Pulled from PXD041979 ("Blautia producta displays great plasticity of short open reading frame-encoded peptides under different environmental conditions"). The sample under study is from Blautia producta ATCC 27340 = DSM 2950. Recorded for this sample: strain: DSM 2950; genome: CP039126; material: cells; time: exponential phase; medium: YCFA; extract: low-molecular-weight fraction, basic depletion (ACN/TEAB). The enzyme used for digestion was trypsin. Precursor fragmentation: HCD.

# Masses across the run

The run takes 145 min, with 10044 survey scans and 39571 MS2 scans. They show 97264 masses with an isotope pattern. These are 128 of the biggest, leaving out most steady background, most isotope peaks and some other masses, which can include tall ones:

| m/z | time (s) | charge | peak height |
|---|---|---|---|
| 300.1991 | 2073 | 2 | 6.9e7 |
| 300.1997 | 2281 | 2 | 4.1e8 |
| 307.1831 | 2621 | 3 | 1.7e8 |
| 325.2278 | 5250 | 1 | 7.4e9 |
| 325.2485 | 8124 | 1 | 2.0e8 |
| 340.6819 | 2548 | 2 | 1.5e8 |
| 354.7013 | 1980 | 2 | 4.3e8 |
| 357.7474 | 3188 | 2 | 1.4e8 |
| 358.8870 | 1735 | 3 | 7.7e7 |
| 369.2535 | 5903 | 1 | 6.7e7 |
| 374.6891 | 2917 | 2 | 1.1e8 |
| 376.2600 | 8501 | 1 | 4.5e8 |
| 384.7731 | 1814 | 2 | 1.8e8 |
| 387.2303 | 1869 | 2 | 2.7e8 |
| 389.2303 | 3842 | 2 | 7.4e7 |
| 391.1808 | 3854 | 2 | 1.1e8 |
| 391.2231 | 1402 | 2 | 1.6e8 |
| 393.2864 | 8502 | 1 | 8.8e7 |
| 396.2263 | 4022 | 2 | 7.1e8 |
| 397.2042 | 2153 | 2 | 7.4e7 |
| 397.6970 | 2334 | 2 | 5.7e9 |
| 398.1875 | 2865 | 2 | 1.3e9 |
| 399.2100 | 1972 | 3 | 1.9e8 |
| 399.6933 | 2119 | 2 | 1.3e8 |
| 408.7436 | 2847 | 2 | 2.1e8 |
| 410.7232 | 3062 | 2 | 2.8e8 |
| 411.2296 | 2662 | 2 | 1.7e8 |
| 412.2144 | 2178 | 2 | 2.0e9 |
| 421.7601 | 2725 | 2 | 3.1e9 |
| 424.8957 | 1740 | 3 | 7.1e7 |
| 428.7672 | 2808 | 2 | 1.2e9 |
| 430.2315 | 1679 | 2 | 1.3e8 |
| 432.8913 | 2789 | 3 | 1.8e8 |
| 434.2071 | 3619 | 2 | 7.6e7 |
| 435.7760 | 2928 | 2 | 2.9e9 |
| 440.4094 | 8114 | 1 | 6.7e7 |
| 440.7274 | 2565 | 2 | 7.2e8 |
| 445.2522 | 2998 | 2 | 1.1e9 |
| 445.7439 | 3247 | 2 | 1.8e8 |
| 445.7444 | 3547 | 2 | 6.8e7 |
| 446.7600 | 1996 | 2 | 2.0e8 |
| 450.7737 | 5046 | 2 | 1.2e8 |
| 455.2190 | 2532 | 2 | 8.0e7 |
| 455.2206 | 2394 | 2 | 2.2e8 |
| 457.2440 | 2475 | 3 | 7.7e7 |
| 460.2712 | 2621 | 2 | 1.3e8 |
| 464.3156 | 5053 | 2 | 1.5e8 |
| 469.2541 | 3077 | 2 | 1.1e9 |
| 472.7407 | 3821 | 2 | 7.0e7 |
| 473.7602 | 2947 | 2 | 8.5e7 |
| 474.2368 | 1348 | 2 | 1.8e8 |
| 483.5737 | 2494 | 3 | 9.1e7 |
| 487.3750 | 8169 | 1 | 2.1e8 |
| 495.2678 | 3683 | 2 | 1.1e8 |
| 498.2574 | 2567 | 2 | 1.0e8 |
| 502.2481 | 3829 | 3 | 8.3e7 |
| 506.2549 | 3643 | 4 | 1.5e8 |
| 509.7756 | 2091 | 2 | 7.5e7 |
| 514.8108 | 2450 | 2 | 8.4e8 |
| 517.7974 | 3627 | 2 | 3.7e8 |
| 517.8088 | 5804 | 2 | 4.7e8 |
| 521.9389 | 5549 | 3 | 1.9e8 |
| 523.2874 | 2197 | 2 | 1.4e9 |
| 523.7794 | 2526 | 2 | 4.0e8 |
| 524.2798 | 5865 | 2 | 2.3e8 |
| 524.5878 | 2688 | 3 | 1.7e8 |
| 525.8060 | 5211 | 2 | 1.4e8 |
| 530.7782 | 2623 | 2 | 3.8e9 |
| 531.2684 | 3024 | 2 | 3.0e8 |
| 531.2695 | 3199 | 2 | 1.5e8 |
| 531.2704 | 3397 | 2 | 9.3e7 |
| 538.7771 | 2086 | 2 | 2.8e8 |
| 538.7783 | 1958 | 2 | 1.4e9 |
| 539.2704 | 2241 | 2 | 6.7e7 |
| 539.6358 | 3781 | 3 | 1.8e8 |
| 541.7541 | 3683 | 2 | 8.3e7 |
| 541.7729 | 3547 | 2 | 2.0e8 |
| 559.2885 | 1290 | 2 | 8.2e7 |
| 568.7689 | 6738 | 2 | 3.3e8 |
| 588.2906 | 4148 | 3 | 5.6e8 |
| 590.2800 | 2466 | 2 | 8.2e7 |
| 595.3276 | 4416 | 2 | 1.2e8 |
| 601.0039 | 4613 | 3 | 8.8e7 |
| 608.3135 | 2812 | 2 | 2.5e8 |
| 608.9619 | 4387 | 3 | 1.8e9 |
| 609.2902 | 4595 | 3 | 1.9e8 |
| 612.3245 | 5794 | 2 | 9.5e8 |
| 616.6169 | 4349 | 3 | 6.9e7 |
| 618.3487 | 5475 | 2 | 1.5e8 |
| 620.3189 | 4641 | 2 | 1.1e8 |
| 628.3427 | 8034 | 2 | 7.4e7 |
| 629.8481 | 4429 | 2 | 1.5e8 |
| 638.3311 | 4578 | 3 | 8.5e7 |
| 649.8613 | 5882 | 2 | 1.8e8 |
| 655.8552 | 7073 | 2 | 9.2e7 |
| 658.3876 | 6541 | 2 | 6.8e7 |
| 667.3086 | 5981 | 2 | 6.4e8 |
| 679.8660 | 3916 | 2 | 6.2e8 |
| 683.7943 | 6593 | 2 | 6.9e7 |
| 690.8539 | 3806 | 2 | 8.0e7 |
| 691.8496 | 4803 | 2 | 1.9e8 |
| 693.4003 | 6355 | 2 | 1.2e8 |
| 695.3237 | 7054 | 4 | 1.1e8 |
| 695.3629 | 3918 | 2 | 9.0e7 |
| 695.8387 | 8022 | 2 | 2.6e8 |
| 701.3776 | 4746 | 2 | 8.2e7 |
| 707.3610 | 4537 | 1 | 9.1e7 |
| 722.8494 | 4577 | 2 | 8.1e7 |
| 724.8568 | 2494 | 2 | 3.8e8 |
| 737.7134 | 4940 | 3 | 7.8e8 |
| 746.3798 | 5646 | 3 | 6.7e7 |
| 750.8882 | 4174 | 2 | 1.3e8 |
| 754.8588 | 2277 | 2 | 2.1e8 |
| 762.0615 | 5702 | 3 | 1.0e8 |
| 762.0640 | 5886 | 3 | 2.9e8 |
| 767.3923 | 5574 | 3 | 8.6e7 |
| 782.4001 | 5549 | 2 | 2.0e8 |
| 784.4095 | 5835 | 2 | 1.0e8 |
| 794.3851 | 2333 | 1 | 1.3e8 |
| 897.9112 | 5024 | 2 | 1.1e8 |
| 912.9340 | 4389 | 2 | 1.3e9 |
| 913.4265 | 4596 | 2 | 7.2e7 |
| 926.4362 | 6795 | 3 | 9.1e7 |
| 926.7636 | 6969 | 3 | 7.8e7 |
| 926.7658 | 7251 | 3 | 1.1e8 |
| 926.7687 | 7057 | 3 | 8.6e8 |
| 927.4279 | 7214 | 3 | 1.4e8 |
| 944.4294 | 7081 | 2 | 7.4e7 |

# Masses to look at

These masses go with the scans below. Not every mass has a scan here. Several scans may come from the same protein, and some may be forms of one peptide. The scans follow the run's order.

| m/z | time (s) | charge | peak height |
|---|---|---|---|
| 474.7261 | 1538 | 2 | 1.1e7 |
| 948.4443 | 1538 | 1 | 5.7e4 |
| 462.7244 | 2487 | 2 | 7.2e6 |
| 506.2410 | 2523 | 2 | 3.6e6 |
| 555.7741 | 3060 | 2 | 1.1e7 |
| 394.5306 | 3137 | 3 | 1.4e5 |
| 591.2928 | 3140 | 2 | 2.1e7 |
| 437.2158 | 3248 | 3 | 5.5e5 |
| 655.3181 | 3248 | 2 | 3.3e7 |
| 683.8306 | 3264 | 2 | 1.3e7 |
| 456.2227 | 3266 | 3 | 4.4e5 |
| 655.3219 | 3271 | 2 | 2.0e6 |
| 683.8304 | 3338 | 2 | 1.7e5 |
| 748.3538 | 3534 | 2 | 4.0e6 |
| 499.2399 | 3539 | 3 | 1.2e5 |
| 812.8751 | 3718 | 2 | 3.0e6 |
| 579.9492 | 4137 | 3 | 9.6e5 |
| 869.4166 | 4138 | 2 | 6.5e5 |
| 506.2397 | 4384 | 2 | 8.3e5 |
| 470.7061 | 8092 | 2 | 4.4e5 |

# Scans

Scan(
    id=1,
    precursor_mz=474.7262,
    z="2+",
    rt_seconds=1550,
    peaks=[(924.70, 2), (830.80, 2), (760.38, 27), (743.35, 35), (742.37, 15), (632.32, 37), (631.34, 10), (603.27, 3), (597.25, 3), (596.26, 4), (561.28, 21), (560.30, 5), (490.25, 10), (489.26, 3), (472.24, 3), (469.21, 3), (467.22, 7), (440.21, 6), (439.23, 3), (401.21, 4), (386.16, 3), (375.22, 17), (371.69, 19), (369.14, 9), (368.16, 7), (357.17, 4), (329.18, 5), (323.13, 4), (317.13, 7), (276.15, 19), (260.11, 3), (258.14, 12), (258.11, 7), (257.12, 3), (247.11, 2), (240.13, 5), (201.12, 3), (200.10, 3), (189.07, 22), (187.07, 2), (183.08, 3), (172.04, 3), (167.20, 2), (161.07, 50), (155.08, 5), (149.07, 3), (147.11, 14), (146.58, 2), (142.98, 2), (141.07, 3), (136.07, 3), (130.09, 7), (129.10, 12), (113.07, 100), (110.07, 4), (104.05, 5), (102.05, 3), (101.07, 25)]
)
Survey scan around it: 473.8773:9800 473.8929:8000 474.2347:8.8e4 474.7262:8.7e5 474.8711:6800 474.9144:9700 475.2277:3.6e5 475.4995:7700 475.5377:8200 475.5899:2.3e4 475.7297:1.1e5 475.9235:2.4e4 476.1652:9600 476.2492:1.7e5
Matched peaks:
a2 161.07
y6 632.32
y7-NH3 743.35
y7 760.38
immonium Q 101.07
b2 189.07
y5 561.28
y2 276.15
y7-H2O++ 371.69
y3 375.22
y7-H2O 742.37
y1 147.11
y1-H2O 129.10
y2-H2O 258.14
y4 490.25
b3 317.13
y1-NH3 130.09
int AAN[Deamidated] 258.11
immonium M 104.05
int AAN[Deamidated]V 357.17
y4-H2O 472.24
int MQ 260.11
immonium E 102.05
int QAAN[Deamidated] 386.16
int QA 200.10
int AN[Deamidated] 187.07
Shortlist:
- GMQAAN[Deamidated]VEK (confident, 98%)

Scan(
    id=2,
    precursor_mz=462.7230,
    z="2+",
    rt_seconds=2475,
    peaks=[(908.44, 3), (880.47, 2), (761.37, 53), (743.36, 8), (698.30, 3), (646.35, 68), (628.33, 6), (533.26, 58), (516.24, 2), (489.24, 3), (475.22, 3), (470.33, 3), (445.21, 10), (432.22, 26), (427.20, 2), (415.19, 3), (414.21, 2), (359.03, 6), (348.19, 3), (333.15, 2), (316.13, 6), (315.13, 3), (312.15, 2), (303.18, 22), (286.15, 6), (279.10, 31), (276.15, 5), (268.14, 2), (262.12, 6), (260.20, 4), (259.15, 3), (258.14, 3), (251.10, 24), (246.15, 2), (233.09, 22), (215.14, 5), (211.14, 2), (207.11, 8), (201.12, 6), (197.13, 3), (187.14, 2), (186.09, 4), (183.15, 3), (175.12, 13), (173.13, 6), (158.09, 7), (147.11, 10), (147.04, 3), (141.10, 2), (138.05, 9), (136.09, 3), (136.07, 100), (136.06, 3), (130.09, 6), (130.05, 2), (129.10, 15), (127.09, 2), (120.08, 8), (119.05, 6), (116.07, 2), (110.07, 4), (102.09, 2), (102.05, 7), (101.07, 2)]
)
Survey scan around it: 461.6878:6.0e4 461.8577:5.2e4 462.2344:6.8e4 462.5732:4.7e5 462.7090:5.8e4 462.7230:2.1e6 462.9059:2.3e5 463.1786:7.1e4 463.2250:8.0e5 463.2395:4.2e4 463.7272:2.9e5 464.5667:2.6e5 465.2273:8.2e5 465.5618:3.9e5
Matched peaks:
immonium Y 136.07
y6 646.35
y5 533.26
y7 761.37
b2 279.10
y4 432.22
a2 251.10
y3 303.18
y1 175.12
y7-H2O 743.36
immonium E 102.05
y1-NH3 158.09
y6-H2O 628.33
y3-NH3 286.15
int LT 215.14
b4-H2O 475.22
int LT-H2O 197.13
y4-NH3 415.19
y5-NH3 516.24
y4-H2O 414.21
y2 246.15
int LT-CO 187.14
Shortlist:
- YDLTEGAR (confident, 99%)

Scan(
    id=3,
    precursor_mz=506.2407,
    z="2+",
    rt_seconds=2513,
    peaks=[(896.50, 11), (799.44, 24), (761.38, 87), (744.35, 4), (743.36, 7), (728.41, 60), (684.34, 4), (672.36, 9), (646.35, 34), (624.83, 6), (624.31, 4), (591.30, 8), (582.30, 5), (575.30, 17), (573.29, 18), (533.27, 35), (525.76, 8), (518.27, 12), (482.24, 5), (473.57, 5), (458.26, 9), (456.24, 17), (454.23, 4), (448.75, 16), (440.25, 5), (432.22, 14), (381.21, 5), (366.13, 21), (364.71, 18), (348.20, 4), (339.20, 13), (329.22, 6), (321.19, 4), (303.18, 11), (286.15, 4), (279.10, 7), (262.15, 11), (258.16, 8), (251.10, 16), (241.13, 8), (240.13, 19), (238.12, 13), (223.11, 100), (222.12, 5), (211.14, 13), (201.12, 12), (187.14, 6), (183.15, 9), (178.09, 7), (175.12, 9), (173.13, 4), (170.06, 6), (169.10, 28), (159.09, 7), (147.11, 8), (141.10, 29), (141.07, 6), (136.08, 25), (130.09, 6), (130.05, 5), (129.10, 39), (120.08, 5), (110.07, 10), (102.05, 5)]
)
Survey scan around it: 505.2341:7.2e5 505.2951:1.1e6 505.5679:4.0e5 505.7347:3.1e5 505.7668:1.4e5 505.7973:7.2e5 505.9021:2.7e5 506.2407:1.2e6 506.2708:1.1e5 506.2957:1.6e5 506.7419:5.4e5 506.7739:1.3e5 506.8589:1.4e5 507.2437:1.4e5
Against scan 2, the neutral mass is about 87.04 Da heavier. Shared peaks include scan 2's y1, y3, y4, y5, y6 and y7. Moved by the same mass: that scan's b2 to 366.13 (b3 here).
Matched peaks:
a2 223.11
y7 761.38
y5 533.27
y6 646.35
immonium Y 136.08
b3 366.13
b2 251.10
y4 432.22
y3 303.18
y1 175.12
y7-H2O 743.36
immonium E 102.05
y7-NH3 744.35
y3-NH3 286.15
Shortlist:
- SYDLTEGAR (confident, 99%)

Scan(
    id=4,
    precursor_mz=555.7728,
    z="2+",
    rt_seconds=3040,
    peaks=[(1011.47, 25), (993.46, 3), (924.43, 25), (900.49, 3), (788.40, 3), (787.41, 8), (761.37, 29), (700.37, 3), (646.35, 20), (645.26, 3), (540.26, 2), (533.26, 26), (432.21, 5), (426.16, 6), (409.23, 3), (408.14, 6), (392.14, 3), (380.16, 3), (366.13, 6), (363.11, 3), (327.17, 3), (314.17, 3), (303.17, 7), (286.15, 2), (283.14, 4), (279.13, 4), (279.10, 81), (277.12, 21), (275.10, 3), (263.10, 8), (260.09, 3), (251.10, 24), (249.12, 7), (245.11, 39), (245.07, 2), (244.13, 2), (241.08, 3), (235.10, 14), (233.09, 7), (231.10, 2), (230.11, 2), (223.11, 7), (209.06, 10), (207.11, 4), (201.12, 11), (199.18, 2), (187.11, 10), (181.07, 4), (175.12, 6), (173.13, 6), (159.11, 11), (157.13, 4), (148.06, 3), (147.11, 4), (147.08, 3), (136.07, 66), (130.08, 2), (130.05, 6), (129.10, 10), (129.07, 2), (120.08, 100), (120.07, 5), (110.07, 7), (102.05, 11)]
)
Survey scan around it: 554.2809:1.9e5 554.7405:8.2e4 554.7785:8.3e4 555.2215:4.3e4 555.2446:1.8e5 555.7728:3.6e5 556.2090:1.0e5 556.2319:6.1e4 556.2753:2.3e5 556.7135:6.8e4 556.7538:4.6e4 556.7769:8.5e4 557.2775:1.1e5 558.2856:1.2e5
Against scan 3, this peptide measures about 99.06 Da heavier. Shared peaks include that scan's y1, y3, y4, y5, y6 and y7.
Matched peaks:
immonium Y 136.07
y7 761.37
y5 533.26
y9 1011.47
y8 924.43
y6 646.35
a2 159.11
immonium E 102.05
b2 187.11
y3 303.17
y1 175.12
int SYD 366.13
y4 432.21
y9-H2O 993.46
y3-NH3 286.15
Shortlist:
- VSYDLTEGAR (confident, 99%)

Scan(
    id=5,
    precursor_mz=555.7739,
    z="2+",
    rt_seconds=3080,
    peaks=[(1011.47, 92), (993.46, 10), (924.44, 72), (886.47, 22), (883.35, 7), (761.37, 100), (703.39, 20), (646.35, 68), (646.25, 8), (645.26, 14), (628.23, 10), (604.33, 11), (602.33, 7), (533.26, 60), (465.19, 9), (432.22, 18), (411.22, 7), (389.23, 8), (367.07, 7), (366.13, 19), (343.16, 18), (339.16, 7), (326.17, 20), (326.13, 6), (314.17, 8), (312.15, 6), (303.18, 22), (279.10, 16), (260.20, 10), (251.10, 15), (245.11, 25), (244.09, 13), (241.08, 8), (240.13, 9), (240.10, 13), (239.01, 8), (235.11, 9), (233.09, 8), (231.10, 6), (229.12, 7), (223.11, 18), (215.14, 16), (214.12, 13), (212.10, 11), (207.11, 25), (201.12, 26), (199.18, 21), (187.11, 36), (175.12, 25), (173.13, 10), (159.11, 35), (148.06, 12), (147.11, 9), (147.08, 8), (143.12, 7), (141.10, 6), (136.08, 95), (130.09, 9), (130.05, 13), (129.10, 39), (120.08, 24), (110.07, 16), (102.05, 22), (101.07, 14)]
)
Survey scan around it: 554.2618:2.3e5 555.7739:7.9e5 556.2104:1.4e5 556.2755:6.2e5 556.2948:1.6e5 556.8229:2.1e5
The same precursor as scan 4. The peaks in common include that scan's y1, y3, y4, y5, y6, y7, y8 and y9.
Matched peaks:
y7 761.37
immonium Y 136.08
y9 1011.47
y8 924.44
y6 646.35
y5 533.26
b2 187.11
a2 159.11
int DL-CO 201.12
y1 175.12
y3 303.18
immonium E 102.05
int SYD 366.13
y4 432.22
int SY-CO 223.11
int LT 215.14
int YD 279.10
int SY 251.10
y9-H2O 993.46
b4 465.19
int SY-H2O 233.09
int DL 229.12
int TE 231.10
Shortlist:
- VSYDLTEGAR (confident, 99%)

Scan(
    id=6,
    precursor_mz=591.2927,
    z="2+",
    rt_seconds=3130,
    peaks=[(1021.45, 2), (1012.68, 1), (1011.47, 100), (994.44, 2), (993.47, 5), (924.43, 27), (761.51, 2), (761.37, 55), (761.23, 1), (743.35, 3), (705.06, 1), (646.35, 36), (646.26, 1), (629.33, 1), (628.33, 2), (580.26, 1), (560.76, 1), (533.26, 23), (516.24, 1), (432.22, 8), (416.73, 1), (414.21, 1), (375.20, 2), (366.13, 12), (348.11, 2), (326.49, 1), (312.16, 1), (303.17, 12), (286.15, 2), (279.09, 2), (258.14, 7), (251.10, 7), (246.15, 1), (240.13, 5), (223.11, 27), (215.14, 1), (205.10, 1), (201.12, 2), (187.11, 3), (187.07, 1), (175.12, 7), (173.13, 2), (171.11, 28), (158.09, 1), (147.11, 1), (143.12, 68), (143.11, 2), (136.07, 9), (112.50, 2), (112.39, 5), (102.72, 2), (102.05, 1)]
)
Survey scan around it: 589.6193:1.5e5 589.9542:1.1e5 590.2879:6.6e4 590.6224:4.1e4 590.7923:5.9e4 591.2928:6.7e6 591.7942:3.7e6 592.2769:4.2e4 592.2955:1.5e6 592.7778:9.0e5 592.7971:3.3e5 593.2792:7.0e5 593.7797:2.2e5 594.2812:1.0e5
Relative to scan 5, this peptide measures about 71.04 Da heavier. Recurring here: that scan's y1, y3, y4, y5, y6, y7, y8 and y9. Shifted by that mass: that scan's b2 to 258.14 (b3 here).
Matched peaks:
y9 1011.47
a2 143.12
y7 761.37
y6 646.35
b2 171.11
int SY-CO 223.11
y8 924.43
y5 533.26
y3 303.17
int SYD 366.13
immonium Y 136.07
y4 432.22
b3 258.14
int SY 251.10
y1 175.12
b3-H2O 240.13
int VS 187.11
y9-NH3 994.44
int SYD-H2O 348.11
int YD 279.09
y6-H2O 628.33
y3-NH3 286.15
y4-H2O 414.21
y5-NH3 516.24
y1-NH3 158.09
y2 246.15
int EG 187.07
immonium E 102.05
int LT 215.14
Shortlist:
- AVSYDLTEGAR (confident, 99%)

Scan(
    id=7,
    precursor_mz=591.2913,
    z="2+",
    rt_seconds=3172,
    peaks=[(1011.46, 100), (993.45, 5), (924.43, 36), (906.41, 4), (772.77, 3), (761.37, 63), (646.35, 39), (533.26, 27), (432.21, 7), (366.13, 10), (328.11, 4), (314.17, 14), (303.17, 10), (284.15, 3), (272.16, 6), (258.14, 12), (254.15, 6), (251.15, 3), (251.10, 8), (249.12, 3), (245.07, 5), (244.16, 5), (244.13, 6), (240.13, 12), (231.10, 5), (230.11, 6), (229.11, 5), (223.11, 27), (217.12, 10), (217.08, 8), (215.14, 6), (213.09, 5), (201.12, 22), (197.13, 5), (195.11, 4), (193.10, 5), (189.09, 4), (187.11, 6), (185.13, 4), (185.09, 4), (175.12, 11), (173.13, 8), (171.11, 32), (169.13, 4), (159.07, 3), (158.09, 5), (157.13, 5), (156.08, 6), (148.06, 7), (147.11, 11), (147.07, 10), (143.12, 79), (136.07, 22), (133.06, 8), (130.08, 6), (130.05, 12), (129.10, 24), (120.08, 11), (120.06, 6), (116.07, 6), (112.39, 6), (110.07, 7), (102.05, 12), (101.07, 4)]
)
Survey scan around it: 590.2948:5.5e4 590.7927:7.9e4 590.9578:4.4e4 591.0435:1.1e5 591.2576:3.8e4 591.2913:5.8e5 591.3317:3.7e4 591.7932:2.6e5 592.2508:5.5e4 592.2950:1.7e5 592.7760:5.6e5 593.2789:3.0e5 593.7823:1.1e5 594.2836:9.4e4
Same precursor as scan 6. Recurring here: that scan's y1, y3, y4, y5, y6, y7, y8 and y9.
Matched peaks:
y9 1011.46
a2 143.12
y7 761.37
y6 646.35
y8 924.43
b2 171.11
int SY-CO 223.11
y5 533.26
immonium Y 136.07
int DL-CO 201.12
immonium E 102.05
b3 258.14
b3-H2O 240.13
y1 175.12
y3 303.17
int SYD 366.13
int SY 251.10
y4 432.21
int VS 187.11
int LT 215.14
y1-NH3 158.09
int DL 229.11
y9-H2O 993.45
int TE-H2O 213.09
int LT-H2O 197.13
int TE 231.10
Shortlist:
- AVSYDLTEGAR (confident, 99%)

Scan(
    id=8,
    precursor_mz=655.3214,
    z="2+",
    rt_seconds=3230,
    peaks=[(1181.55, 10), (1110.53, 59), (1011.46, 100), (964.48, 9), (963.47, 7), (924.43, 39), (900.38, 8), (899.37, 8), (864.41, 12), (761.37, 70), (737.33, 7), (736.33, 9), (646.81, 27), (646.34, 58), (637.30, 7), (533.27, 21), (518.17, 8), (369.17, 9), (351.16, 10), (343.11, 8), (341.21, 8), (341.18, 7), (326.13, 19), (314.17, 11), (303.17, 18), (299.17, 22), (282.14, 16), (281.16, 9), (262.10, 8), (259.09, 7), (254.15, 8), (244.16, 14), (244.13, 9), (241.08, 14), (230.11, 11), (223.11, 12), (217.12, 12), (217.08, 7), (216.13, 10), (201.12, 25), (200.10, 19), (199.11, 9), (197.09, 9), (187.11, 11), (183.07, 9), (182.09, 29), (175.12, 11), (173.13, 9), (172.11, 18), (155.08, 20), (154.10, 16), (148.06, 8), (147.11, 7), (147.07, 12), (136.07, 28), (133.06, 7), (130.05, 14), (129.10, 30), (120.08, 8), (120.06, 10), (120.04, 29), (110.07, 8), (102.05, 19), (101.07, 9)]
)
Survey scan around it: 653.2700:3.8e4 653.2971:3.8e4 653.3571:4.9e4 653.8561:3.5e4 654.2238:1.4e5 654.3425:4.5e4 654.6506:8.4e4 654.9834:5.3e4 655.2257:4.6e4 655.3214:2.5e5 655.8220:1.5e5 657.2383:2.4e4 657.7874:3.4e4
Relative to scan 6, this peptide measures about 128.06 Da heavier. Recurring here: that scan's y1, y3, y5, y7, y8 and y9. Moved by the same mass: that scan's b2 to 299.17 (b3 here).
Matched peaks:
y9 1011.46
y7 761.37
y10 1110.53
y8 924.43
b2-H2O 182.09
immonium Y 136.07
b3 299.17
y5 533.27
immonium E 102.05
b2 200.10
a2 172.11
y3 303.17
b3-NH3 282.14
y1 175.12
int VS 187.11
b3-H2O 281.16
a1 101.07
b4-NH3 369.17
b2-NH3 183.07
Shortlist:
- QAVSYDLTEGAR (confident, 99%)

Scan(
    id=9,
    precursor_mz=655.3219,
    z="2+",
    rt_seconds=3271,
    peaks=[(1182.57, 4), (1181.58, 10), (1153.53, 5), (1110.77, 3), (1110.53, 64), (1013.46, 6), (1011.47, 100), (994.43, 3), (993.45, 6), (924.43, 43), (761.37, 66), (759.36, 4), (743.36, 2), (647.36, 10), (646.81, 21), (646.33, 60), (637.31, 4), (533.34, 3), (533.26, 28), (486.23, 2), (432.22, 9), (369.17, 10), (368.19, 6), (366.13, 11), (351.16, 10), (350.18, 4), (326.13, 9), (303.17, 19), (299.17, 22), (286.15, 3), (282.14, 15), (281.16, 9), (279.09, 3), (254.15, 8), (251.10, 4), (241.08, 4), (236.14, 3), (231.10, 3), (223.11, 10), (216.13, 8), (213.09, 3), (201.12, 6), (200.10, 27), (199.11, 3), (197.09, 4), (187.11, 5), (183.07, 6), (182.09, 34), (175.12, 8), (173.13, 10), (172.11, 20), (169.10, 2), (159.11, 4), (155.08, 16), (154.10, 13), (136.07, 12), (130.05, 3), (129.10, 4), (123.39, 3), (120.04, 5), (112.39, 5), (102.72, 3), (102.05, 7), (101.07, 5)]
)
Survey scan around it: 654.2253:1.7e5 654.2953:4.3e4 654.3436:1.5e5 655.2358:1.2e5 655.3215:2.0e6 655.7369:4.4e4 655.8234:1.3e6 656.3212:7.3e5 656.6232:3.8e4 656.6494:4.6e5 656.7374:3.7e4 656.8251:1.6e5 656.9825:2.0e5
Same precursor as scan 8. Shared peaks include scan 8's b3, y1, y3, y5, y7, y8, y9 and y10.
Matched peaks:
y9 1011.47
y7 761.37
y10 1110.53
y8 924.43
b2-H2O 182.09
y5 533.26
b2 200.10
b3 299.17
a2 172.11
y3 303.17
b3-NH3 282.14
immonium Y 136.07
int SYD 366.13
y11 1181.58
int SY-CO 223.11
b4-NH3 369.17
b3-H2O 281.16
y4 432.22
y1 175.12
immonium E 102.05
y9-H2O 993.45
b4-H2O 368.19
b2-NH3 183.07
a1 101.07
int VS 187.11
int VS-CO 159.11
int SY 251.10
b7-H2O 759.36
int YD 279.09
int TE-H2O 213.09
y3-NH3 286.15
int TE 231.10
y7-H2O 743.36
int VS-H2O 169.10
Shortlist:
- QAVSYDLTEGAR (confident, 99%)

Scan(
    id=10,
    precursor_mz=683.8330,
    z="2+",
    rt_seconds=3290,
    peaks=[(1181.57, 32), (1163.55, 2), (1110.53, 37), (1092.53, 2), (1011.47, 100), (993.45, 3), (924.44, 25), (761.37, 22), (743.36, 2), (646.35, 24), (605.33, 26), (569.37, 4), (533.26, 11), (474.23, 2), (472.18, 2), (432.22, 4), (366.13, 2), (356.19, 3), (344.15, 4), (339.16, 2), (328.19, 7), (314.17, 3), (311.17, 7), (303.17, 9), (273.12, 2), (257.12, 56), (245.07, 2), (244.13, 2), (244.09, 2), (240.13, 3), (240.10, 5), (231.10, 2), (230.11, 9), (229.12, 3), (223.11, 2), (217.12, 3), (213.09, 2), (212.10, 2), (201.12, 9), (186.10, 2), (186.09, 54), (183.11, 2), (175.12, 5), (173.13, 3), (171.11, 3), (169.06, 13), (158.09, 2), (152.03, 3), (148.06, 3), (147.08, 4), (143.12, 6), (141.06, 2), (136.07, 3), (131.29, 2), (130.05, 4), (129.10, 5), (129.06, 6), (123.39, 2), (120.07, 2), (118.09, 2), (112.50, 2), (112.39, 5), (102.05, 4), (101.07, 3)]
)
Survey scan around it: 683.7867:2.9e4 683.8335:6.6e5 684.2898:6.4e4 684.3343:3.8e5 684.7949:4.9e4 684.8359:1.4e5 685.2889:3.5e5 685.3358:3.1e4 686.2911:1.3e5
Against scan 9, this peptide measures about 57.02 Da heavier. Shared peaks include scan 9's y3, y4, y5, y7, y8, y9, y10 and y11. Moved by the same mass: that scan's b2 to 257.12 (b3 here), b3 to 356.19 (b4 here).
Matched peaks:
y9 1011.47
b3 257.12
b2 186.09
y10 1110.53
y11 1181.57
y8 924.44
y6 646.35
y7 761.37
b2-NH3 169.06
y5 533.26
y3 303.17
int DL-CO 201.12
a4 328.19
int AV-CO 143.12
int GA 129.06
b3-NH3 240.10
y1 175.12
immonium E 102.05
y4 432.22
int AV 171.11
b4 356.19
int DL 229.12
y9-H2O 993.45
immonium Y 136.07
immonium Q 101.07
int TE-H2O 213.09
y11-H2O 1163.55
a2 158.09
int SYD 366.13
b4-NH3 339.16
y10-H2O 1092.53
int TE 231.10
y7-H2O 743.36
Shortlist:
- GQAVSYDLTEGAR (confident, 99%)

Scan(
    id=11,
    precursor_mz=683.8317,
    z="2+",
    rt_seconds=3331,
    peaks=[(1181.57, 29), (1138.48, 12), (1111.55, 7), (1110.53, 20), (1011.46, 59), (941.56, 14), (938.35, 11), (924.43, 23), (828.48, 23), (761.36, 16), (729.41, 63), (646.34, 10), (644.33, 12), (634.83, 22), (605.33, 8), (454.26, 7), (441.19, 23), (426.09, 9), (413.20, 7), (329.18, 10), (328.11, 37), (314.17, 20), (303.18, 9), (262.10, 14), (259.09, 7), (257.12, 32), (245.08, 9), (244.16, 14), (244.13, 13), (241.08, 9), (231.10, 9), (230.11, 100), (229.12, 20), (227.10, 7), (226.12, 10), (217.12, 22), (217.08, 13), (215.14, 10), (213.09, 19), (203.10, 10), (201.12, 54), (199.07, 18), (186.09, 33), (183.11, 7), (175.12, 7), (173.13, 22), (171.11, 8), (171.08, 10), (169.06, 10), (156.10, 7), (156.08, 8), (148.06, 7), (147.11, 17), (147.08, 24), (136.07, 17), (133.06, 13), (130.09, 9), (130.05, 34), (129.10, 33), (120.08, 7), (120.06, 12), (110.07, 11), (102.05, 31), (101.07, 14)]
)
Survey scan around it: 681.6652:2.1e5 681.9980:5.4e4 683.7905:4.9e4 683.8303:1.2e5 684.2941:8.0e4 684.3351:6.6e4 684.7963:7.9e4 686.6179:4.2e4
The same precursor as scan 10. The peaks in common include that scan's y1, y3, y6, y7, y8, y9, y10 and y11.
Matched peaks:
y9 1011.46
b2 186.09
b3 257.12
immonium E 102.05
y11 1181.57
y8 924.43
y10 1110.53
immonium Y 136.07
y7 761.36
immonium Q 101.07
b2-NH3 169.06
y6 646.34
y3 303.18
y1 175.12
Shortlist:
- GQAVSYDLTEGAR (confident, 99%)

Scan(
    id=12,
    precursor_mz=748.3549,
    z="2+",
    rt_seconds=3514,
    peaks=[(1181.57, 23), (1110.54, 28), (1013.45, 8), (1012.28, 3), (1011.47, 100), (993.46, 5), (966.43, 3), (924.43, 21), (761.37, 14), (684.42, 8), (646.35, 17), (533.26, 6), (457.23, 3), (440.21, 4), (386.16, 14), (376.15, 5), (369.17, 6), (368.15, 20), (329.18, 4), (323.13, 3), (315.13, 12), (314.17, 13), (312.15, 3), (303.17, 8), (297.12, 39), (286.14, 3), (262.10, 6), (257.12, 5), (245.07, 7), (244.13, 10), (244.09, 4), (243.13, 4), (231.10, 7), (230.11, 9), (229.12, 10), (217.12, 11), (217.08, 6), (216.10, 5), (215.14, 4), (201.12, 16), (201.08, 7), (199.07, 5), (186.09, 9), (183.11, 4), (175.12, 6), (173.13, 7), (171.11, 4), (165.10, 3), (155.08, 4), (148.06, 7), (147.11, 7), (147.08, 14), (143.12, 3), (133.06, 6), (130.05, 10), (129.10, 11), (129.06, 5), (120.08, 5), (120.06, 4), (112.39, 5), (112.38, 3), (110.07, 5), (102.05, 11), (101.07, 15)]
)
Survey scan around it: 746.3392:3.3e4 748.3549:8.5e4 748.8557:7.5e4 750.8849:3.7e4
Compared with scan 10, the neutral mass is about 129.04 Da heavier. Shared peaks include that scan's y3, y5, y6, y7, y8, y9, y10 and y11. Moved by the same mass: that scan's b2 to 315.13 (b3 here), b3 to 386.16 (b4 here).
Matched peaks:
y9 1011.47
b3-H2O 297.12
y10 1110.54
y11 1181.57
y8 924.43
b4-H2O 368.15
y6 646.35
int DL-CO 201.12
immonium Q 101.07
b4 386.16
y7 761.37
b3 315.13
a1 102.05
int DL 229.12
int GQ 186.09
y3 303.17
int TE 231.10
y1 175.12
y5 533.26
y9-H2O 993.46
int GA 129.06
int GQA 257.12
int LT 215.14
int AV 171.11
int AV-CO 143.12
Shortlist:
- EGQAVSYDLTEGAR (confident, 99%)

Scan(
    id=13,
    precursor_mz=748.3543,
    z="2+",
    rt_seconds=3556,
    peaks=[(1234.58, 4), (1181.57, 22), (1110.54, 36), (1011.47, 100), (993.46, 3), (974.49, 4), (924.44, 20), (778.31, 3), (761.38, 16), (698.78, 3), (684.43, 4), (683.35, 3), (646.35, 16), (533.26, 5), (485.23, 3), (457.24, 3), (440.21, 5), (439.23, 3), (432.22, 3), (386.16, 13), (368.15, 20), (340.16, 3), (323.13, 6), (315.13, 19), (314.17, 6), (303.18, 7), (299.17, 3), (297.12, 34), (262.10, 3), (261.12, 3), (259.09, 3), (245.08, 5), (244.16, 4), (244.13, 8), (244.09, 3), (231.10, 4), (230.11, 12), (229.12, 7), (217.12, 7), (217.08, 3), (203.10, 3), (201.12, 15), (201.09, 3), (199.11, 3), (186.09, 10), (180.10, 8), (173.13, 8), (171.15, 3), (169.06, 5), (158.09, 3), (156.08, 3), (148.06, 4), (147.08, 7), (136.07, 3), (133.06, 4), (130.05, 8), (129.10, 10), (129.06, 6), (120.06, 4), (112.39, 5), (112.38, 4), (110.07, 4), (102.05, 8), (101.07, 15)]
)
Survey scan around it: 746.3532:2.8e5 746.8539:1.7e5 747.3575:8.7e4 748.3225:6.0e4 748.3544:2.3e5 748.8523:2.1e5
Same precursor as scan 12. Recurring here: that scan's y3, y5, y6, y7, y8, y9, y10 and y11.
Matched peaks:
y9 1011.47
y10 1110.54
b3-H2O 297.12
y11 1181.57
b4-H2O 368.15
y8 924.44
b3 315.13
y6 646.35
y7 761.38
int DL-CO 201.12
immonium Q 101.07
b4 386.16
int GQ 186.09
a1 102.05
int DL 229.12
y3 303.18
int GA 129.06
b2-H2O 169.06
y5 533.26
int TE 231.10
a5 457.24
immonium Y 136.07
b5 485.23
y4 432.22
int TE-CO 203.10
y1-NH3 158.09
y9-H2O 993.46
int QAV 299.17
Shortlist:
- EGQAVSYDLTEGAR (confident, 99%)

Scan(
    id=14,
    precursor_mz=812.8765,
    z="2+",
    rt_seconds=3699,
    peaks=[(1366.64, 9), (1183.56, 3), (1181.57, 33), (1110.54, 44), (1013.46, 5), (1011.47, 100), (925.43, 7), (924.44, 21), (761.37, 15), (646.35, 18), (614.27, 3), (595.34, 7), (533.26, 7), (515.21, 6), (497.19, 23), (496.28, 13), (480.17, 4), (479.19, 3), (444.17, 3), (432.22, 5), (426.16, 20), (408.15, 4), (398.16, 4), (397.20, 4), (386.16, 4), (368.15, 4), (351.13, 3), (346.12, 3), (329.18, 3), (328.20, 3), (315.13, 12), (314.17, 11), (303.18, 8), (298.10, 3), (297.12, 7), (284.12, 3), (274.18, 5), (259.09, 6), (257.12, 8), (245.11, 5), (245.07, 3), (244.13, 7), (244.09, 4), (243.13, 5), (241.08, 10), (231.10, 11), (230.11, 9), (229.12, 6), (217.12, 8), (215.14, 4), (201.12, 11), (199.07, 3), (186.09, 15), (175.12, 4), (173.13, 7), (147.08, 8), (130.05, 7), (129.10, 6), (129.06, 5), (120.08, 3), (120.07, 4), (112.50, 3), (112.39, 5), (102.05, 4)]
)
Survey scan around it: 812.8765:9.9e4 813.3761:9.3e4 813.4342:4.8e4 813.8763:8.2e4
Relative to scan 12, the neutral mass is about 129.04 Da heavier. Shared peaks include scan 12's y3, y5, y6, y7, y8, y9, y10 and y11. Moved by the same mass: scan 12's b3 to 444.17 (b4 here), b4 to 515.21 (b5 here).
Matched peaks:
y9 1011.47
y10 1110.54
y11 1181.57
b5-H2O 497.19
y8 924.44
b4-H2O 426.16
y6 646.35
y7 761.37
int GQ 186.09
int EGQ 315.13
int DL-CO 201.12
a2 231.10
b2-H2O 241.08
y13 1366.64
int GQA 257.12
y3 303.18
y5 533.26
int EGQ-H2O 297.12
b2 259.09
b5 515.21
int DL 229.12
y4 432.22
int GA 129.06
int EGQA 386.16
y1 175.12
int LT 215.14
a1 102.05
b3-H2O 298.10
b6 614.27
b4 444.17
Shortlist:
- EEGQAVSYDLTEGAR (confident, 99%)

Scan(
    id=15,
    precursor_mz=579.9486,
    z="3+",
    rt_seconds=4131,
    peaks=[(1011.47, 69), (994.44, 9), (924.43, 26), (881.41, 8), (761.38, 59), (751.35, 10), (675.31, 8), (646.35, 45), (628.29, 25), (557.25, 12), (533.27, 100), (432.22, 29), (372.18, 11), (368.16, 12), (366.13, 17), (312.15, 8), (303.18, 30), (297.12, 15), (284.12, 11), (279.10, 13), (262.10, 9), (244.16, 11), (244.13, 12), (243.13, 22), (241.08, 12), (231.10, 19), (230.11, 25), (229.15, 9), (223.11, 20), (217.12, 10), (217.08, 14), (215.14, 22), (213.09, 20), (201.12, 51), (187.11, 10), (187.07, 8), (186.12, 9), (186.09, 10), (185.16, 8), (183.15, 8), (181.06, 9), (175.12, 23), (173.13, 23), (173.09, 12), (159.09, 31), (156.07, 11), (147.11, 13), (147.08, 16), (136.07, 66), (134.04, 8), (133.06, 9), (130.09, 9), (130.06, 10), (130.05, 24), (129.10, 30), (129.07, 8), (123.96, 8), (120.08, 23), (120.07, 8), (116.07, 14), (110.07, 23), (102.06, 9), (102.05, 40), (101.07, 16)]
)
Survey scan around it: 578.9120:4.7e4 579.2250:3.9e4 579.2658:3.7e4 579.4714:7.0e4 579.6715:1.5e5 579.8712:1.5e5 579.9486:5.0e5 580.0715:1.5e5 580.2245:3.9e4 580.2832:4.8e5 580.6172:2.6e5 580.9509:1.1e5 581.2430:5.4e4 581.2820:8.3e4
Relative to scan 14, this peptide measures about 113.09 Da heavier. Shared peaks include that scan's y1, y3, y4, y5, y6, y7, y8 and y9. Moved by the same mass: scan 14's b2 to 372.18 (b3 here), b4 to 557.25 (b5 here), b5 to 628.29 (b6 here).
Matched peaks:
y5 533.27
y9 1011.47
immonium Y 136.07
y7 761.38
y6 646.35
immonium E 102.05
y3 303.18
y4 432.22
y8 924.43
b6 628.29
y1 175.12
a2 215.14
b2 243.13
int TE-H2O 213.09
int TE 231.10
int SYD 366.13
immonium Q 101.07
int YD 279.10
b5 557.25
b3 372.18
int GQ 186.09
int VS 187.11
y9-NH3 994.44
y13-NH3++ 675.31
int EG 187.07
int GA 129.07
Shortlist:
- LEEGQAVSYDLTEGAR (confident, 99%)

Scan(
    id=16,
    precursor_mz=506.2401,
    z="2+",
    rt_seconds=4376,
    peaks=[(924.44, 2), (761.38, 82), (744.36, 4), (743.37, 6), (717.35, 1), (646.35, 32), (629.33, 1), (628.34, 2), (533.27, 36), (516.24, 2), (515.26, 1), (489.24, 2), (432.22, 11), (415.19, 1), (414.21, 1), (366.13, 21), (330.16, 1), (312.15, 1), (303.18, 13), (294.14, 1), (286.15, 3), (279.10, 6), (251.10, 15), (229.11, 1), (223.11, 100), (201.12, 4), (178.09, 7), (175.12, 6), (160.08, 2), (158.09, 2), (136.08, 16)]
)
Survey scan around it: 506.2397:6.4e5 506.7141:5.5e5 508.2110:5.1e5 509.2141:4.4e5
Same precursor as scan 3, but 31 min later. The peaks in common include scan 3's b2, b3, y1, y3, y4, y5, y6 and y7.
Matched peaks:
a2 223.11
y7 761.38
y5 533.27
y6 646.35
b3 366.13
immonium Y 136.08
b2 251.10
y3 303.18
y4 432.22
y7-H2O 743.37
int YD 279.10
y1 175.12
y3-NH3 286.15
y6-H2O 628.34
y5-NH3 516.24
y1-NH3 158.09
y8 924.44
y4-NH3 415.19
y4-H2O 414.21
y5-H2O 515.26
int DLT-H2O 312.15
int DLT 330.16
Shortlist:
- SYDLTEGAR (confident, 99%)

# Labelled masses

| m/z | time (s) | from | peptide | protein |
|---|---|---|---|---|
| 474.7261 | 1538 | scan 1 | GMQAAN[Deamidated]VEK | Cold-shock protein (A0ABX6J5K1) |
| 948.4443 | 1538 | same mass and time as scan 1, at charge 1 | GMQAAN[Deamidated]VEK | Cold-shock protein (A0ABX6J5K1) |
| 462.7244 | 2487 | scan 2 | YDLTEGAR | Cold-shock protein (A0ABX6J5K1) |
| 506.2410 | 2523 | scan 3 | SYDLTEGAR | Cold-shock protein (A0ABX6J5K1) |
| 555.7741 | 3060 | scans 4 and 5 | VSYDLTEGAR | Cold-shock protein (A0ABX6J5K1) |
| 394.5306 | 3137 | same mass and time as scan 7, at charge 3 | AVSYDLTEGAR | Cold-shock protein (A0ABX6J5K1) |
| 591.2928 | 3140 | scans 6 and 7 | AVSYDLTEGAR | Cold-shock protein (A0ABX6J5K1) |
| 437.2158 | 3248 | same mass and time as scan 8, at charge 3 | QAVSYDLTEGAR | Cold-shock protein (A0ABX6J5K1) |
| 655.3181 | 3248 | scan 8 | QAVSYDLTEGAR | Cold-shock protein (A0ABX6J5K1) |
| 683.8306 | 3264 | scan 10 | GQAVSYDLTEGAR | Cold-shock protein (A0ABX6J5K1) |
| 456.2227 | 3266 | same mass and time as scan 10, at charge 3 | GQAVSYDLTEGAR | Cold-shock protein (A0ABX6J5K1) |
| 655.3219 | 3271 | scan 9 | QAVSYDLTEGAR | Cold-shock protein (A0ABX6J5K1) |
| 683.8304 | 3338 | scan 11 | GQAVSYDLTEGAR | Cold-shock protein (A0ABX6J5K1) |
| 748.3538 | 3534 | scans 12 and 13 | EGQAVSYDLTEGAR | Cold-shock protein (A0ABX6J5K1) |
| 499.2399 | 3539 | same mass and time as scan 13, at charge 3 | EGQAVSYDLTEGAR | Cold-shock protein (A0ABX6J5K1) |
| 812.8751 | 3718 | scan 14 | EEGQAVSYDLTEGAR | Cold-shock protein (A0ABX6J5K1) |
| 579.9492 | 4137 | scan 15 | LEEGQAVSYDLTEGAR | Cold-shock protein (A0ABX6J5K1) |
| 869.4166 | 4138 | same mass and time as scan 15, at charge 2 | LEEGQAVSYDLTEGAR | Cold-shock protein (A0ABX6J5K1) |
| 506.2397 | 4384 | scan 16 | SYDLTEGAR | Cold-shock protein (A0ABX6J5K1) |
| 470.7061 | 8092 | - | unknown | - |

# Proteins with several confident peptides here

- Scans 1, 2, 3, 4, 5, 6, 7, 8, 9, 10, 11, 12, 13, 14, 15 and 16: 10 peptides of Cold-shock protein (GXM18_07700, A0ABX6J5K1). These scans cover residues 41-65 of its 66 residues.